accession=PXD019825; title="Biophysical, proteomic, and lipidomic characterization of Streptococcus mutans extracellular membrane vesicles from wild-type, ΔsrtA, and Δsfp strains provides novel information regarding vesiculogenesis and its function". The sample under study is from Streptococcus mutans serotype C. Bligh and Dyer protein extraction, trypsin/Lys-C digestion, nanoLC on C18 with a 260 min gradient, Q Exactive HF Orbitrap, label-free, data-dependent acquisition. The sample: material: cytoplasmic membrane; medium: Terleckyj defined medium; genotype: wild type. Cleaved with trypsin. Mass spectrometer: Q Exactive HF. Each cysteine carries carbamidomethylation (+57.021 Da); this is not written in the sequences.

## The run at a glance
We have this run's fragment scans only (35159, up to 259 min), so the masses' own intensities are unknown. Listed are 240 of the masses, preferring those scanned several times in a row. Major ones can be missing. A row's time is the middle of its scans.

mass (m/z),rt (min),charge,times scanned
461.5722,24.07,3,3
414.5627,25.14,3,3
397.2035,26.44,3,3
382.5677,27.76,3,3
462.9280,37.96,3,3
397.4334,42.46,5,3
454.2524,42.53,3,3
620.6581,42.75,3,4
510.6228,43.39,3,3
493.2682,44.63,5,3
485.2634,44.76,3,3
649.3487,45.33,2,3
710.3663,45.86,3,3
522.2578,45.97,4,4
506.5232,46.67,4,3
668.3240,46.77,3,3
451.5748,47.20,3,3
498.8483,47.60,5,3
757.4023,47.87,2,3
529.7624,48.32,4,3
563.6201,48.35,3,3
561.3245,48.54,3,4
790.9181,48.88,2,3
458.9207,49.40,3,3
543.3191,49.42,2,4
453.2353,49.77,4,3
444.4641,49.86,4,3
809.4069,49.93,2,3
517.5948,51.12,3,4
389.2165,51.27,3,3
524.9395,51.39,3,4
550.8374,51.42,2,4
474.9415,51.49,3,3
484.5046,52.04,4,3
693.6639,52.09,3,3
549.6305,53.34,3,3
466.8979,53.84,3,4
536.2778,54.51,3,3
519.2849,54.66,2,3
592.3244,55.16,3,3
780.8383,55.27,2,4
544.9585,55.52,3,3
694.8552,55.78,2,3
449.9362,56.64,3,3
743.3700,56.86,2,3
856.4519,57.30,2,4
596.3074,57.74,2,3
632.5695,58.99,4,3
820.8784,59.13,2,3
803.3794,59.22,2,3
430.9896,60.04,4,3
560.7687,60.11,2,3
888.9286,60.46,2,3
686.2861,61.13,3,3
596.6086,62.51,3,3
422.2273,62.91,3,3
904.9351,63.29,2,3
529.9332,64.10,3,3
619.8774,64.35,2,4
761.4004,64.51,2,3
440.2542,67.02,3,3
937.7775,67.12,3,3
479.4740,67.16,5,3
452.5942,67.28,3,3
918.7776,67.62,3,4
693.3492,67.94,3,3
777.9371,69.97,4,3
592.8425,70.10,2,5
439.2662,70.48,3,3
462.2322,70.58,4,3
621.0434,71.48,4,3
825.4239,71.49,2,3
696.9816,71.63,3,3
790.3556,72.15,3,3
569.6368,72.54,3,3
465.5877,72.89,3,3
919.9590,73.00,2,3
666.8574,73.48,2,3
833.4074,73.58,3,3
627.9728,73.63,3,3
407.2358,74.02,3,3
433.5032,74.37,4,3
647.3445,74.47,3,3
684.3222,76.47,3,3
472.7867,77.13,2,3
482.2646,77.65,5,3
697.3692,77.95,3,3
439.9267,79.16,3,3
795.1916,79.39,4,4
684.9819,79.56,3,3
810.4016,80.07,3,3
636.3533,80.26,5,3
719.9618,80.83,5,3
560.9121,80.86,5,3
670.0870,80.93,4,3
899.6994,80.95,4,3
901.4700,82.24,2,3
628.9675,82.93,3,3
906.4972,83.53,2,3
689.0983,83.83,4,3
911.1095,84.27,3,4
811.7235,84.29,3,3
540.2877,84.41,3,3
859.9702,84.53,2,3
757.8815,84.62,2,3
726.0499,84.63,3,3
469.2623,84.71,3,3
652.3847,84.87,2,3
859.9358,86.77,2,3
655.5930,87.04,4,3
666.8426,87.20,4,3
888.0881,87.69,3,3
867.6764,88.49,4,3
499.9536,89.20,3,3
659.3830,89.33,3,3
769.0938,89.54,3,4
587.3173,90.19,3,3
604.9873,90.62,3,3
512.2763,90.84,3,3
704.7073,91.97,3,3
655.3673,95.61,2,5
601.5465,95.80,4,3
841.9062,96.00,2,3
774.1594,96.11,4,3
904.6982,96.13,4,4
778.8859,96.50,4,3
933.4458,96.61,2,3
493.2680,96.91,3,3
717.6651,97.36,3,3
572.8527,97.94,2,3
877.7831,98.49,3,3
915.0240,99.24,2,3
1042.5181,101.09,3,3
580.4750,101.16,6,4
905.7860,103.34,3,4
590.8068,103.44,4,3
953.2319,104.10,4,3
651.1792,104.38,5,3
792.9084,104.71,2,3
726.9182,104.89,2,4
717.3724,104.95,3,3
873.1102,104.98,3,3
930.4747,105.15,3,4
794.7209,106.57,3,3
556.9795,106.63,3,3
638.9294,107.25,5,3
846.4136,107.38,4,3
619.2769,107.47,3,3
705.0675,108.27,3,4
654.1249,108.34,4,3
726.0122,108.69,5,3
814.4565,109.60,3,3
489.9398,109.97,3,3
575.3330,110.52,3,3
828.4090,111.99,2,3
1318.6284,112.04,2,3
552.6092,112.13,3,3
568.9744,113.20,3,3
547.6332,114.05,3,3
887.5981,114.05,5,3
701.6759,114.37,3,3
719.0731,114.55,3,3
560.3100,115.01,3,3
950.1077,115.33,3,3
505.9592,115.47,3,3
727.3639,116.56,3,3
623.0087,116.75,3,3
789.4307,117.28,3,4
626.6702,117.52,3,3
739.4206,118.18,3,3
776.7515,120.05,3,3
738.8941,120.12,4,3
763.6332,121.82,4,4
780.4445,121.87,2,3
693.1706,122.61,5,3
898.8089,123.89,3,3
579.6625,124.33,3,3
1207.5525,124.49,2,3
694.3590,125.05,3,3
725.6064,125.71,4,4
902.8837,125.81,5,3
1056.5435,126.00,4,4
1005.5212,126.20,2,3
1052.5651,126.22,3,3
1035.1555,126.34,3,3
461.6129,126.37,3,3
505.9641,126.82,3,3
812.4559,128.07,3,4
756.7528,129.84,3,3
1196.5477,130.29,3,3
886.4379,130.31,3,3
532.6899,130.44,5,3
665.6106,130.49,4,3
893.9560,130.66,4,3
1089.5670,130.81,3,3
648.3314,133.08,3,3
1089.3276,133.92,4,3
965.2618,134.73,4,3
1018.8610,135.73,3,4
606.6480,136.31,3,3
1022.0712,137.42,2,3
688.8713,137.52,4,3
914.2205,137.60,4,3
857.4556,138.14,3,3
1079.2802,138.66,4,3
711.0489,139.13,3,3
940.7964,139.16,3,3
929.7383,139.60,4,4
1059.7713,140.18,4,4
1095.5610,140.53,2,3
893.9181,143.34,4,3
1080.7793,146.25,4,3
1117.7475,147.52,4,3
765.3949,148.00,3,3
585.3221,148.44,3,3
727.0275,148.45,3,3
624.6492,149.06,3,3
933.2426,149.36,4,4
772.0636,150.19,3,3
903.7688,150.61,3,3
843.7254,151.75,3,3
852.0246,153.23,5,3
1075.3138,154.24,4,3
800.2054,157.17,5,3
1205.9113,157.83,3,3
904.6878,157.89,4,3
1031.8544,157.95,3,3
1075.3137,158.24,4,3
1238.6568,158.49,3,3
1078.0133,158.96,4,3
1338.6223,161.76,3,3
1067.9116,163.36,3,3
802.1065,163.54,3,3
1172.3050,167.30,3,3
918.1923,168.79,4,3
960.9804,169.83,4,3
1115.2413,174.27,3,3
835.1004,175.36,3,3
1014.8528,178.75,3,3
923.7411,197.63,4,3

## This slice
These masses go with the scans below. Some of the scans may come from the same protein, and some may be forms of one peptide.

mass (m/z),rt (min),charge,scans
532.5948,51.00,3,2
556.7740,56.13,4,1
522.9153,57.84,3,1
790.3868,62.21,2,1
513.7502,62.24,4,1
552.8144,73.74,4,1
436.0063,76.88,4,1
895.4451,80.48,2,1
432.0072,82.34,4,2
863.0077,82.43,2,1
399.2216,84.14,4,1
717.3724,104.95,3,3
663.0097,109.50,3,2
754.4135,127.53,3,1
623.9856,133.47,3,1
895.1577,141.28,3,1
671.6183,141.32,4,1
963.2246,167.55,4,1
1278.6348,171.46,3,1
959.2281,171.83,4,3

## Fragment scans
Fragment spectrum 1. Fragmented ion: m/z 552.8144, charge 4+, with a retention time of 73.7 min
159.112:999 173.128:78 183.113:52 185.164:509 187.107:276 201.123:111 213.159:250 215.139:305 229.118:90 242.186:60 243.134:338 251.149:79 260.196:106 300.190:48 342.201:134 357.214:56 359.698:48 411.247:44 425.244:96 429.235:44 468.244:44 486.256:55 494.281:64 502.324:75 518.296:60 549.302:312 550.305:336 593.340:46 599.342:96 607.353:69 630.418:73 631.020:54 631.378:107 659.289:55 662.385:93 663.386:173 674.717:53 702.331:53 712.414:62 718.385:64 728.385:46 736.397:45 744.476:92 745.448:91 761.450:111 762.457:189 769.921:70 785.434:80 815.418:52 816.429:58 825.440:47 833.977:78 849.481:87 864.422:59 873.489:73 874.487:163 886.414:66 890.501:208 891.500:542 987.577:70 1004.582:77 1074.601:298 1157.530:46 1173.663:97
Labelled peaks: 159.112 = a2+, 187.107 = b2+, 242.186 = y2-H2O+, 260.196 = y2+, 300.190 = b3+, 342.201 = VLE internal, 357.214 = IKD internal, 429.235 = b4+, 486.256 = EIKD internal, 494.281 = y8++, 502.324 = y4+, 518.296 = b9++, 630.418 = y5+, 674.717 = y17+++, 712.414 = y12++, 745.448 = y6+, 769.921 = y13++, 785.434 = b7+, 833.977 = y14++, 874.487 = y7+, 890.501 = y15++, 987.577 = y8+, 1074.601 = y9+, 1173.663 = y10+
Peptide call: SVLEIKDLHVSIEDKEILK - 90%
From: Fe-S cluster assembly ATPase SufC (sufC, A0AAX1K0V3)

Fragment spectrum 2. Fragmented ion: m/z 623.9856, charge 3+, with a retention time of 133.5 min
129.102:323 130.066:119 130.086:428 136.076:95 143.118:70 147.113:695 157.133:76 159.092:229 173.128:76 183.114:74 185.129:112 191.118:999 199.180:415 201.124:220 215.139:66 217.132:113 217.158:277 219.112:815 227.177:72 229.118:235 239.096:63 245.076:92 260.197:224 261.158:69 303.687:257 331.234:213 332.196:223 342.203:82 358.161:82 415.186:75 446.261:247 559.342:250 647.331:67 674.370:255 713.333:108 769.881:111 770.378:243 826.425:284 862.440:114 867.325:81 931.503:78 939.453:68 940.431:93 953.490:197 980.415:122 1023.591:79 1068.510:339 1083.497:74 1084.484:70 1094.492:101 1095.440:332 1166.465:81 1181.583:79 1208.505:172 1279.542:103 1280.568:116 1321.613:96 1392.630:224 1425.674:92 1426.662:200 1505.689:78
Labelled peaks: 129.102 = y1-H2O+, 130.086 = y1-NH3+, 147.113 = y1+, 157.133 = AL-CO internal, 185.129 = AL internal, 191.118 = a2+, 199.180 = LL-CO internal, 201.124 = LD-CO internal, 219.112 = b2+, 227.177 = LL internal, 229.118 = LD internal, 245.076 = DE internal, 260.197 = y2+, 331.234 = y3+, 332.196 = b3+, 342.203 = LLD internal, 358.161 = LDE internal, 446.261 = y4+, 559.342 = y5+, 674.370 = y6+, 713.333 = y13++, 769.881 = y14++, 826.425 = y15++, 931.503 = y9+, 939.453 = b8+, 1068.510 = y10+, 1083.497 = b10+, 1425.674 = y13+
Peptide call: FALLDEIDSGLDIDALK, carrying a sodium ion in place of a proton (+21.982 Da) at an undetermined site - 90%
From: Fe-S cluster assembly ATPase SufC (sufC, A0AAX1K0V3)

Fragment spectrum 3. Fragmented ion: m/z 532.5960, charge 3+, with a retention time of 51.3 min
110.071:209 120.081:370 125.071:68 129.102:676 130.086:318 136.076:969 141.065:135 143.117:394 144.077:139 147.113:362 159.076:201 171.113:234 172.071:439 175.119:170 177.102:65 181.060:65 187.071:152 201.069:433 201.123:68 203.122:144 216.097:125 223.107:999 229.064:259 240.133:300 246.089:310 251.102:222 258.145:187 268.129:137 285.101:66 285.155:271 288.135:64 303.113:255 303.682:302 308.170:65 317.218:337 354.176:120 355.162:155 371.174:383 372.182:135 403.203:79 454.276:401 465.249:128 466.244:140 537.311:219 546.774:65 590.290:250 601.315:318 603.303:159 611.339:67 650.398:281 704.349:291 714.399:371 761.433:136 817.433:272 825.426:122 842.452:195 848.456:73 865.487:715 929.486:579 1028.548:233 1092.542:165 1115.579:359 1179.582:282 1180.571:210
Labelled peaks: 110.071 = immonium H, 129.102 = y1-H2O+, 130.086 = y1-NH3+, 136.076 = immonium Y, 147.113 = y1+, 229.064 = b2-NH3+, 240.133 = GLS-H2O internal, 246.089 = b2+, 258.145 = GLS internal, 285.101 = b3-H2O+, 285.155 = NGL internal, 303.113 = b3+, 308.170 = HGL internal, 317.218 = y3+, 454.276 = y4+, 465.249 = y8++, 537.311 = y5-CH4SO+, 546.774 = y9++, 590.290 = y10++, 601.315 = y5+, 650.398 = y6-CH4SO+, 714.399 = y6+, 825.426 = y7-NH3+, 842.452 = y7+, 865.487 = y8-CH4SO+, 929.486 = y8+, 1028.548 = y9-CH4SO+, 1092.542 = y9+, 1115.579 = y10-CH4SO+, 1179.582 = y10+
Peptide call: MNGLSYSQLM(ox)HGLK picked at isotope +1 - 90%
From: Large ribosomal subunit protein bL20 (rplT, Q8DV20)

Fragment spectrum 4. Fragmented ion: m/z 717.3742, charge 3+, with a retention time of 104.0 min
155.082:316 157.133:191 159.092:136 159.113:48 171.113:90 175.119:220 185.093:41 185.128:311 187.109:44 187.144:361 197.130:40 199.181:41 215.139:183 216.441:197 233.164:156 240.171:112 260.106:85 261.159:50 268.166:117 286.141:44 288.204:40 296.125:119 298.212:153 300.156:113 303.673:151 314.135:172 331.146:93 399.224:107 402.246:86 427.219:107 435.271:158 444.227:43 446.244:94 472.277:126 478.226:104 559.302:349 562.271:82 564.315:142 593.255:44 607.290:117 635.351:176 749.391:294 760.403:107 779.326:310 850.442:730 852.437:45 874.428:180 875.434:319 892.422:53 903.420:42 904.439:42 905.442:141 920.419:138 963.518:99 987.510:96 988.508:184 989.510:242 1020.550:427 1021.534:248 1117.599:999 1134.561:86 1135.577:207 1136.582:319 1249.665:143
Labelled peaks: 155.082 = PG internal, 157.133 = a2+, 171.113 = GI internal, 175.119 = y1+, 185.093 = PS internal, 185.128 = b2+, 187.144 = IT-CO internal, 197.130 = IT-H2O internal, 215.139 = IT internal, 233.164 = FI-CO internal, 260.106 = MQ internal, 261.159 = FI internal, 268.166 = IPG internal, 288.204 = y2+, 296.125 = PSE-H2O internal, 314.135 = PSE internal, 331.146 = AMQ internal, 427.219 = PSEI internal, 435.271 = y3+, 444.227 = b4+, 559.302 = y10++, 564.315 = y4+, 607.290 = b5+, 635.351 = y5+, 749.391 = y6+, 850.442 = y7+, 892.422 = a8+, 920.419 = b8+, 963.518 = y8+, 1020.550 = y9+, 1117.599 = y10+
Peptide call: LAMQYPSEIPGITNAEFIR - 99%
From: Fe-S cluster assembly ATPase SufC (sufC, A0AAX1K0V3)

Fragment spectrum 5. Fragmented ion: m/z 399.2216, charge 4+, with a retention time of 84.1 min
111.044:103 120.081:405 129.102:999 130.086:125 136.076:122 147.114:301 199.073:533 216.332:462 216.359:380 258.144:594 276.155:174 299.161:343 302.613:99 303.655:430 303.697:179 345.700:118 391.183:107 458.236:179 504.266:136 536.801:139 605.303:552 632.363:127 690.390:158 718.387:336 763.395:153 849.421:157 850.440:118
Labelled peaks: 120.081 = immonium F, 129.102 = y1-H2O+, 130.086 = y1-NH3+, 147.114 = y1+, 258.144 = y2-H2O+, 276.155 = y2+, 391.183 = y3+, 458.236 = SVRD internal, 504.266 = y4+, 536.801 = b9-H2O++, 632.363 = y5+, 690.390 = a6+, 718.387 = b6+, 763.395 = y6+
Peptide call: ISVRDFIMKLDEK - 99%
From: Fe-S cluster assembly ATPase SufC (sufC, A0AAX1K0V3)

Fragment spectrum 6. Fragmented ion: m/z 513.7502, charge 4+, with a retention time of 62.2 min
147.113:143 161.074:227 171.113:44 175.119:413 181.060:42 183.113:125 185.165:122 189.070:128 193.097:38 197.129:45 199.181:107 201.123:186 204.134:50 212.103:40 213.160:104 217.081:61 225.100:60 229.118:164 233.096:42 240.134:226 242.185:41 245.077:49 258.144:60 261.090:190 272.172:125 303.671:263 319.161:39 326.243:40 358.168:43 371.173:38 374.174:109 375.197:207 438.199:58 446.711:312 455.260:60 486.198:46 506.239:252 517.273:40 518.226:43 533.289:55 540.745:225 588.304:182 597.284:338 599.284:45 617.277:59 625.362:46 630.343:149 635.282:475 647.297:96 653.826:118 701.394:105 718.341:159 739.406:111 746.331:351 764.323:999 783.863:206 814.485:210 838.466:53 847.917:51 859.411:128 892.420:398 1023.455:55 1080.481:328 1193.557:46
Labelled peaks: 161.074 = GM-CO internal, 171.113 = LG internal, 175.119 = y1+, 189.070 = GM internal, 201.123 = a2+, 217.081 = DE-CO internal, 229.118 = b2+, 233.096 = ME-CO internal, 240.134 = EK-H2O internal, 245.077 = DE internal, 258.144 = EK internal, 261.090 = ME internal, 358.168 = b3+, 374.174 = MEL internal, 375.197 = y3+, 438.199 = y7-NH3++, 446.711 = y7++, 506.239 = y4+, 518.226 = EKME internal, 540.745 = y9++, 597.284 = y10++, 599.284 = b5-H2O+, 617.277 = y5-H2O+, 635.282 = y5+, 653.826 = y11++, 718.341 = y12++, 746.331 = b6+, 764.323 = y6+, 783.863 = y13++, 847.917 = y14++, 859.411 = b7+, 892.420 = y7+, 1023.455 = y8+, 1080.481 = y9+, 1193.557 = y10+
Peptide call: LDEKMELLGMKEEMAER - 99%
From: Fe-S cluster assembly ATPase SufC (sufC, A0AAX1K0V3)

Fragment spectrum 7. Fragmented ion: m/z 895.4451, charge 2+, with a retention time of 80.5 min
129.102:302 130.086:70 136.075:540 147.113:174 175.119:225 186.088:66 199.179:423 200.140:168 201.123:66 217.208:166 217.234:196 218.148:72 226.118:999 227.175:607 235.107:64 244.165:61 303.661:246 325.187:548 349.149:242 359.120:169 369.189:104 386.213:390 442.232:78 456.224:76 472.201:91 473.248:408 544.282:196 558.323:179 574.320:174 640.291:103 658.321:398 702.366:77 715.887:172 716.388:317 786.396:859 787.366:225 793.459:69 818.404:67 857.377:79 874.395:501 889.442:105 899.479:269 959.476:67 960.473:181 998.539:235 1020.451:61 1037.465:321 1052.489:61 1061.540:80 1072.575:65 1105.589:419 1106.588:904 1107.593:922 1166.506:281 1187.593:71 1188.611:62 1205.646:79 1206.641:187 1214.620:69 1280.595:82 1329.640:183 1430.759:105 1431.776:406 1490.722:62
Labelled peaks: no ion series assigned
Peptide call: no peptide assigned
Some peaks fit a peptide that may have been co-isolated: YANLDDTVIPDAENLK, 2+, precursor 895.94. Ions: 147.113 = y1+, 235.107 = b2+, 349.149 = b3+, 574.320 = y5+, 786.396 = y7+, 899.479 = y8+, 1214.620 = y11+

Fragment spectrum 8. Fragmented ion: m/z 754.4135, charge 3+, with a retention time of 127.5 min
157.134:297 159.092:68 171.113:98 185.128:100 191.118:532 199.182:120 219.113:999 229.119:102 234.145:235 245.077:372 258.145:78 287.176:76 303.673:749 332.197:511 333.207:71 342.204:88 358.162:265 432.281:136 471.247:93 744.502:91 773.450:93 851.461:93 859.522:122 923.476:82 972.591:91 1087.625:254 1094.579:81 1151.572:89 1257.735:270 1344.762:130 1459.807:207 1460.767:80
Compared with scan 2, the neutral mass is about 391.28 Da heavier. Recurring here: scan 2's b2+ and b3+. Moved by the same mass: scan 2's y10+ to 1459.807 (y14+ here).
Labelled peaks: 157.134 = AL-CO internal, 171.113 = GL internal, 185.128 = AL internal, 191.118 = a2+, 219.113 = b2+, 229.119 = LD internal, 234.145 = y2+, 245.077 = DE internal, 258.145 = SGL internal, 332.197 = b3+, 333.207 = y3+, 342.204 = LLD internal, 358.162 = LDE internal, 432.281 = y4+, 471.247 = LLDE internal, 744.502 = y7+, 851.461 = y16++, 859.522 = y8+, 972.591 = y9+, 1087.625 = y10+, 1257.735 = y12+, 1344.762 = y13+, 1459.807 = y14+
Peptide call: FALLDEIDSGLDIDALKVVSK - 99%
From: Fe-S cluster assembly ATPase SufC (sufC, A0AAX1K0V3)

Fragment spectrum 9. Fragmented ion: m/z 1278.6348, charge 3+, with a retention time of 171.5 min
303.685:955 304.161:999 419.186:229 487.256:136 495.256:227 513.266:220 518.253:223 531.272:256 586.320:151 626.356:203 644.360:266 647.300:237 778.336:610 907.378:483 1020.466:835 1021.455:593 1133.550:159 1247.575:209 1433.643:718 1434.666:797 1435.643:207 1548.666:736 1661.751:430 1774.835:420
Labelled peaks: 304.161 = y2+, 419.186 = y3+, 487.256 = PIFE internal, 513.266 = b6-H2O+, 518.253 = y4+, 531.272 = b6+, 586.320 = PIFEV internal, 626.356 = b7-H2O+, 644.360 = b7+, 647.300 = y5+, 778.336 = y6+, 907.378 = y7+, 1020.466 = y8+, 1133.550 = y9+, 1247.575 = y10+, 1433.643 = y12+, 1548.666 = y13+, 1661.751 = y14+, 1774.835 = y15+
Peptide call: STLSAAIMGNPIFEVTQGEILLDGENILEMEVDER - 90%
From: Fe-S cluster assembly ATPase SufC (sufC, A0AAX1K0V3)

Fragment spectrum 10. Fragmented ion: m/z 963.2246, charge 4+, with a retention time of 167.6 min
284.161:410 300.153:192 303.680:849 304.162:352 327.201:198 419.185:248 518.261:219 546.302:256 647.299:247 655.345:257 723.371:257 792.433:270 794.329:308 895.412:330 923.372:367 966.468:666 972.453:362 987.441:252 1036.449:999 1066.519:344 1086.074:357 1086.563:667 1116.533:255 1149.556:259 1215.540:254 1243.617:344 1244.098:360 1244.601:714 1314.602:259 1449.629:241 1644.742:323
Against scan 9, this peptide measures about 15.99 Da heavier. The peaks in common include scan 9's y2+, y3+, y4+ and y5+. Shifted by that mass: scan 9's y6+ to 794.329, y7+ to 923.372, y8+ to 1036.449, y9+ to 1149.556, y12+ to 1449.629.
Labelled peaks: 284.161 = b3-H2O+, 300.153 = GEI internal, 304.162 = y2+, 419.185 = y3+, 518.261 = y4+, 647.299 = y5+, 794.329 = y6+, 923.372 = y7+, 972.453 = y8-CH4SO+, 1036.449 = y8+, 1149.556 = y9+, 1449.629 = y12+
Peptide call: STLSAAIMGNPIFEVTQGEILLDGENILEM(ox)EVDER - 90%
From: Fe-S cluster assembly ATPase SufC (sufC, A0AAX1K0V3)

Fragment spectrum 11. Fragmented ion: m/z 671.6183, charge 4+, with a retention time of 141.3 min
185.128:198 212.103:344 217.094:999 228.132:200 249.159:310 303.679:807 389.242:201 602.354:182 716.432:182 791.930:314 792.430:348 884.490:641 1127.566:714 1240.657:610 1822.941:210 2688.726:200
Labelled peaks: 185.128 = AL internal, 228.132 = LN internal, 249.159 = a2+, 791.930 = y15++, 792.430 = y15++ isotope, 884.490 = y8+, 1127.566 = y10+, 1240.657 = y11+
Peptide call: LYQALVNWLGTAILNEAGELNRPK - 60%
From: Dephospho-CoA kinase (coaE, Q8DSZ0), if the peptide is right

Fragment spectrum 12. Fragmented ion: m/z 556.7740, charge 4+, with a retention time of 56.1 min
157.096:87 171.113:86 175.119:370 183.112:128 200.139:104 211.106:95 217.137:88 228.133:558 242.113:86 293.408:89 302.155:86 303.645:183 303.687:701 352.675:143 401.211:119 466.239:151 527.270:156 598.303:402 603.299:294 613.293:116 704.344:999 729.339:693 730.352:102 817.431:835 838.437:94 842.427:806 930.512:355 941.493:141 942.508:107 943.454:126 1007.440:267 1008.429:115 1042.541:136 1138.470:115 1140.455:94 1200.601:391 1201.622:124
Labelled peaks: 157.096 = b2+, 175.119 = y1+, 302.155 = y4++, 352.675 = y5++, 466.239 = y3+, 603.299 = y4+, 704.344 = y5+, 817.431 = y6+, 930.512 = y7+
Peptide call: GVNAM(ox)RGEGFGAMIITHYQR - 45% or GVNAMRGEGFGAM(ox)IITHYQR - 40%
Too few site-determining ions to place the modification firmly.
From: Fe-S cluster assembly ATPase SufC (sufC, A0AAX1K0V3)
Likely interfering peptide: INLQGTTVLMATHNR, 3+, precursor 556.97. Ions: 228.133 = b2+, 527.270 = y4+, 598.303 = y5+, 729.339 = y6+, 842.427 = y7+, 941.493 = y8+, 1042.541 = y9+

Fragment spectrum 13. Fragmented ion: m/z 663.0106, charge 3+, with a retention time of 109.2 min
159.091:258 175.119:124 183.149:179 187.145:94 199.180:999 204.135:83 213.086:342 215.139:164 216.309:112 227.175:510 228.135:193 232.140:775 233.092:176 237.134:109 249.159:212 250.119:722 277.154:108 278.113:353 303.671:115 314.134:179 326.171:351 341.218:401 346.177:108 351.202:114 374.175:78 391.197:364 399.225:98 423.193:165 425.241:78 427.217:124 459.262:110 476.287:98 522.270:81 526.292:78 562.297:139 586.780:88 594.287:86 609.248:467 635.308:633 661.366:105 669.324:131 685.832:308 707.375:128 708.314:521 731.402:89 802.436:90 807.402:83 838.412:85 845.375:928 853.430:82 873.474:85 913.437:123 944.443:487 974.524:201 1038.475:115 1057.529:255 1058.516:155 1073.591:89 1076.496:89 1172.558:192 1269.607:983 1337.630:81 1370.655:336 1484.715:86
Labelled peaks: 175.119 = y1+, 187.145 = IT-CO internal, 199.180 = a2+, 213.086 = PD internal, 215.139 = IT internal, 227.175 = b2+, 228.135 = LN internal, 232.140 = y2+, 237.134 = VH internal, 249.159 = YI-CO internal, 250.119 = NY-CO internal, 277.154 = YI internal, 278.113 = NY internal, 314.134 = TPD internal, 326.171 = PDI internal, 341.218 = b3+, 391.197 = LNY internal, 423.193 = y7++, 425.241 = PDIV internal, 427.217 = ITPD internal, 562.297 = PDIVH internal, 586.780 = y10++, 609.248 = y5+, 635.308 = y11++, 661.366 = PDIVHV internal, 685.832 = y12++, 708.314 = y6+, 845.375 = y7+, 944.443 = y8+, 1057.529 = y9+, 1172.558 = y10+, 1269.607 = y11+, 1370.655 = y12+
Peptide call: LLNYITPDIVHVMMDGR - 99%
From: Fe-S cluster assembly ATPase SufC (sufC, A0AAX1K0V3)

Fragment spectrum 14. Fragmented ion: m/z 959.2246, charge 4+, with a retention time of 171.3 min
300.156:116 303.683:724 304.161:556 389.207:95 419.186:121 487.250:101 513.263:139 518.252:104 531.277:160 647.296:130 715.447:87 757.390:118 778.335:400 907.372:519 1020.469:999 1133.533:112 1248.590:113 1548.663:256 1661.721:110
The same neutral mass as scan 9, at another charge and at about the same time. The peaks in common include that scan's y3+, y4+, y5+, y6+, y7+, y8+, y9+ and y13+.
Labelled peaks: 300.156 = GEI internal, 304.161 = y2+, 389.207 = b4+, 419.186 = y3+, 487.250 = PIFE internal, 513.263 = b6-H2O+, 518.252 = y4+, 531.277 = b6+, 647.296 = y5+, 757.390 = b8-H2O+, 778.335 = y6+, 907.372 = y7+, 1020.469 = y8+, 1133.533 = y9+, 1548.663 = y13+
Peptide call: STLSAAIMGNPIFEVTQGEILLDGENILEMEVDER - 90%
From: Fe-S cluster assembly ATPase SufC (sufC, A0AAX1K0V3)

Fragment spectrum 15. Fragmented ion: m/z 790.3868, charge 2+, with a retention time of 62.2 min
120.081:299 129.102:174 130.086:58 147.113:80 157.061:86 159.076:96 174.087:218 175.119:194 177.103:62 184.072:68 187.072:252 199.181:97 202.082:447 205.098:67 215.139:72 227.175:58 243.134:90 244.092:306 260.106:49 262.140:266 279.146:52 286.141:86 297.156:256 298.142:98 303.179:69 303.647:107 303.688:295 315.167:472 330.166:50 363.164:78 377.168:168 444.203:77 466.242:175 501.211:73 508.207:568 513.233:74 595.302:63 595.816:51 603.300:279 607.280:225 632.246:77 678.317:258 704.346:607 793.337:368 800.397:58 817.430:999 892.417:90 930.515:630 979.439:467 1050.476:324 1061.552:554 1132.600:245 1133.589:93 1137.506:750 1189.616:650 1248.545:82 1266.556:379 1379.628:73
Labelled peaks: 120.081 = immonium F, 159.076 = a2+, 175.119 = y1+, 177.103 = GF-CO internal, 187.072 = b2+, 199.181 = II-CO internal, 205.098 = GF internal, 215.139 = IT internal, 227.175 = II internal, 244.092 = b3+, 260.106 = GAM internal, 303.179 = y2+, 466.242 = y3+, 501.211 = b6-H2O+, 603.300 = y4+, 632.246 = b7-H2O+, 704.346 = y5+, 800.397 = y6-NH3+, 817.430 = y6+, 930.515 = y7+, 1061.552 = y8+, 1132.600 = y9+, 1189.616 = y10+
Peptide call: GEGFGAMIITHYQR - 99%
From: Fe-S cluster assembly ATPase SufC (sufC, A0AAX1K0V3)

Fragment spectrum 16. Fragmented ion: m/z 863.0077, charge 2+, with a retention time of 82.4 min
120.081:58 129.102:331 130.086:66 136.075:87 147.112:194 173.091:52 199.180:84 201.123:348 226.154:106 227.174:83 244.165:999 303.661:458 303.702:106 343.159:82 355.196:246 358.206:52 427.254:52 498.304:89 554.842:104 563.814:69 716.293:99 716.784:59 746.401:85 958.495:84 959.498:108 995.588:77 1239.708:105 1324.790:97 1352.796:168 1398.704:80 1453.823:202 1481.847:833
Labelled peaks: 129.102 = y1-H2O+, 130.086 = y1-NH3+, 147.112 = y1+, 199.180 = IL-CO internal, 226.154 = y2-H2O+, 227.174 = IL internal, 244.165 = y2+, 355.196 = y3-H2O+, 498.304 = b8++, 554.842 = b9++, 995.588 = b8+, 1239.708 = b10+, 1352.796 = b11+, 1481.847 = b12+
Peptide call: KRNEILQLLMLEPK - 90%
From: Fe-S cluster assembly ATPase SufC (sufC, A0AAX1K0V3)

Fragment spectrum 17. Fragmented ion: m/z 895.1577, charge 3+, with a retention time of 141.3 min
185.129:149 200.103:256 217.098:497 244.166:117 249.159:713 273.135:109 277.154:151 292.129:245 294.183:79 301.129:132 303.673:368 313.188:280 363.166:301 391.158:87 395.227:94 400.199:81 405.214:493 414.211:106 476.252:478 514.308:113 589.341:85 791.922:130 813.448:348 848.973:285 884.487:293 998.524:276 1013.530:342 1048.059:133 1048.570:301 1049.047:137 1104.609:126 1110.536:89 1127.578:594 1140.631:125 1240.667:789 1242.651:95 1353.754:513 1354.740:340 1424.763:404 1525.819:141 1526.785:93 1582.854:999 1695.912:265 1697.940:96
Labelled peaks: 185.129 = AL internal, 200.103 = QA internal, 244.166 = y2+, 249.159 = a2+, 273.135 = NW-CO internal, 277.154 = b2+, 292.129 = YQ internal, 301.129 = NW internal, 313.188 = QAL internal, 363.166 = YQA internal, 400.199 = VNW internal, 405.214 = b3+, 414.211 = NWL internal, 476.252 = b4+, 514.308 = y4+, 589.341 = b5+, 791.922 = y15++, 813.448 = y7+, 884.487 = y8+, 998.524 = y18++, 1013.530 = y9+, 1048.059 = y19++, 1048.570 = y19++ isotope, 1104.609 = y20++, 1110.536 = y10-NH3+, 1127.578 = y10+, 1140.631 = b10-H2O+, 1240.667 = y11+, 1242.651 = b11-NH3+, 1353.754 = y12+, 1424.763 = y13+, 1525.819 = y14+, 1582.854 = y15+, 1695.912 = y16+
Peptide call: LYQALVNWLGTAILNEAGELNRPK - 99%
From: Dephospho-CoA kinase (coaE, Q8DSZ0)

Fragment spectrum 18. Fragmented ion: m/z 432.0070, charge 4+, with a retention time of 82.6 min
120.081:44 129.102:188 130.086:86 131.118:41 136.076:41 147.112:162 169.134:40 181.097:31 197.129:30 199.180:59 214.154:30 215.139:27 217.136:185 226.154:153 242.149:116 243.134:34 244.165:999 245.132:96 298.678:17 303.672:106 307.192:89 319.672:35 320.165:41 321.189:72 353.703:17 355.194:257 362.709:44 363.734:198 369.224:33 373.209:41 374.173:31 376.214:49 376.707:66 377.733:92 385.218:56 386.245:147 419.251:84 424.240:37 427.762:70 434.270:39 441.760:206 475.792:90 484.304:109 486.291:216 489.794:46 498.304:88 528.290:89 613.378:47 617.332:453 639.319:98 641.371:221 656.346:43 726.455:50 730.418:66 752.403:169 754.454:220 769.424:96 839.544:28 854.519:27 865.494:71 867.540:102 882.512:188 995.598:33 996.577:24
Same neutral mass as scan 16, at another charge and at about the same time. The peaks in common include scan 16's b8+, b8++, y1+ and y2+.
Labelled peaks: 129.102 = y1-H2O+, 130.086 = y1-NH3+, 147.112 = y1+, 214.154 = LQ-CO internal, 215.139 = EI-CO internal, 217.136 = LM-CO internal, 226.154 = y2-H2O+, 242.149 = LQ internal, 243.134 = EI internal, 244.165 = y2+, 245.132 = LM internal, 321.189 = b5++, 355.194 = y3-H2O+, 373.209 = y3+, 374.173 = MLE internal, 377.733 = b6++, 441.760 = b7++, 486.291 = y4+, 489.794 = b8-NH3++, 498.304 = b8++, 528.290 = b4+, 613.378 = a5+, 617.332 = y5+, 641.371 = b5+, 726.455 = a6+, 730.418 = y6+, 754.454 = b6+, 854.519 = a7+, 865.494 = b7-NH3+, 882.512 = b7+, 995.598 = b8+
Peptide call: KRNEILQLLMLEPK - 99%
From: Fe-S cluster assembly ATPase SufC (sufC, A0AAX1K0V3)

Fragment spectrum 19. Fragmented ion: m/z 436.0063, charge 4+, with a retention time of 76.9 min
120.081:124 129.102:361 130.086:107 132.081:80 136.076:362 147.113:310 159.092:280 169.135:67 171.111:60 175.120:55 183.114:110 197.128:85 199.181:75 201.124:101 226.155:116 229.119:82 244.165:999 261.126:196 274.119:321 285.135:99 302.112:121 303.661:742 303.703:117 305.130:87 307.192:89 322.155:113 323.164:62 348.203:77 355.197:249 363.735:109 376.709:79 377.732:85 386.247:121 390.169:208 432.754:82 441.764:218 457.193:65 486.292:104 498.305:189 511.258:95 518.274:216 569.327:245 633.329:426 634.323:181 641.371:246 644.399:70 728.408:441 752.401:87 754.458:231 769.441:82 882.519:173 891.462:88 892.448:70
Compared with scan 16, the neutral mass is about 16.00 Da heavier. Shared peaks include scan 16's b8++, y1+ and y2+.
Labelled peaks: 129.102 = y1-H2O+, 130.086 = y1-NH3+, 147.113 = y1+, 226.155 = y2-H2O+, 244.165 = y2+, 261.126 = LM(ox) internal, 355.197 = y3-H2O+, 377.732 = b6++, 390.169 = M(ox)LE internal, 432.754 = b7-H2O++, 441.764 = b7++, 486.292 = y4+, 498.305 = b8++, 511.258 = b4-NH3+, 569.327 = y5-CH4SO+, 633.329 = y5+, 641.371 = b5+, 728.408 = y6-H2O+, 754.458 = b6+, 882.519 = b7+
Peptide call: KRNEILQLLM(ox)LEPK - 99%
From: Fe-S cluster assembly ATPase SufC (sufC, A0AAX1K0V3)

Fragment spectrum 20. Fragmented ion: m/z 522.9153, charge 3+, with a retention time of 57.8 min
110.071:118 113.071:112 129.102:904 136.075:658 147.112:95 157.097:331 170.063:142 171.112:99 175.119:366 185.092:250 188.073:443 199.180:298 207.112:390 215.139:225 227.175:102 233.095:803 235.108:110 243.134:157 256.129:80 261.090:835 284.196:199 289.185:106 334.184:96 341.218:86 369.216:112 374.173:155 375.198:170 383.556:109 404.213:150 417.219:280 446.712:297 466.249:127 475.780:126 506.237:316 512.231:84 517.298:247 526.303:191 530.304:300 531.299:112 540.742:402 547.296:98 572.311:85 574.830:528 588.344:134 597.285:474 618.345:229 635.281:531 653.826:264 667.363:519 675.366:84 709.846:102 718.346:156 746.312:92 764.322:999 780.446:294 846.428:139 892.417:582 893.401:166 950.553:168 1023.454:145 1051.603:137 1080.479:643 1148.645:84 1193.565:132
Compared with scan 6, the neutral mass is about 485.25 Da lighter. The peaks in common include that scan's y7++, y8+, y9+, y9++, y10+, y10++, y11++ and y12++. Shifted by that mass: that scan's b6+ to 261.090 (b2+ here), b7+ to 374.173 (b3+ here).
Labelled peaks: 171.112 = LG internal, 175.119 = y1+, 199.180 = LL-CO internal, 215.139 = EL-CO internal, 227.175 = LL internal, 233.095 = a2+, 243.134 = EL internal, 261.090 = b2+, 284.196 = LLG internal, 374.173 = b3+, 375.198 = y3+, 446.712 = y7++, 506.237 = y4+, 512.231 = y8++, 540.742 = y9++, 597.285 = y10++, 635.281 = y5+, 653.826 = y11++, 718.346 = y12++, 746.312 = y6-H2O+, 764.322 = y6+, 892.417 = y7+, 1023.454 = y8+, 1080.479 = y9+, 1193.565 = y10+
Peptide call: MELLGMKEEMAER - 99%
From: Fe-S cluster assembly ATPase SufC (sufC, A0AAX1K0V3)
Likely interfering peptide: YAPSPTGLLHIGNAR, 3+, precursor 522.95. Ions: 235.108 = b2+, 417.219 = y4+, 530.304 = y5+, 667.363 = y6+, 780.446 = y7+, 950.553 = y9+, 1051.603 = y10+, 1148.645 = y11+

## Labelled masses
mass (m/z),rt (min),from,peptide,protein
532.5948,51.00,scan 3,MNGLSYSQLM(ox)HGLK picked at isotope +1,rplT
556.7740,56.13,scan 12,GVNAM(ox)RGEGFGAMIITHYQR (site uncertain),sufC
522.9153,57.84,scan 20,MELLGMKEEMAER,sufC
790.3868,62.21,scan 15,GEGFGAMIITHYQR,sufC
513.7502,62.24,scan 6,LDEKMELLGMKEEMAER,sufC
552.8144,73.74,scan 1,SVLEIKDLHVSIEDKEILK,sufC
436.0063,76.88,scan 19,KRNEILQLLM(ox)LEPK,sufC
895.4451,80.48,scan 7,unknown,-
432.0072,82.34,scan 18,KRNEILQLLMLEPK,sufC
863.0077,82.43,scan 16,KRNEILQLLMLEPK,sufC
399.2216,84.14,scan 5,ISVRDFIMKLDEK,sufC
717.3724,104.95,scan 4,LAMQYPSEIPGITNAEFIR,sufC
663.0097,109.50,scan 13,LLNYITPDIVHVMMDGR,sufC
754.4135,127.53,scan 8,FALLDEIDSGLDIDALKVVSK,sufC
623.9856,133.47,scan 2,"FALLDEIDSGLDIDALK and a sodium ion in place of a proton (+21.982 Da), position not fixed by the fragments",sufC
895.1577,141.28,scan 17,LYQALVNWLGTAILNEAGELNRPK,coaE
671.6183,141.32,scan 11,LYQALVNWLGTAILNEAGELNRPK (uncertain),"coaE, if the peptide is right"
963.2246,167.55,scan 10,STLSAAIMGNPIFEVTQGEILLDGENILEM(ox)EVDER,sufC
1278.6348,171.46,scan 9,STLSAAIMGNPIFEVTQGEILLDGENILEMEVDER,sufC
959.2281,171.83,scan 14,STLSAAIMGNPIFEVTQGEILLDGENILEMEVDER,sufC

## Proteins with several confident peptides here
- Scans 1, 2, 4, 5, 6, 8, 9, 10, 12, 13, 14, 15, 16, 18, 19 and 20: 12 peptides of Fe-S cluster assembly ATPase SufC (sufC, A0AAX1K0V3). These scans cover residues 2-20, 43-77, 84-102, 115-140 and 152-223 of its 256 residues.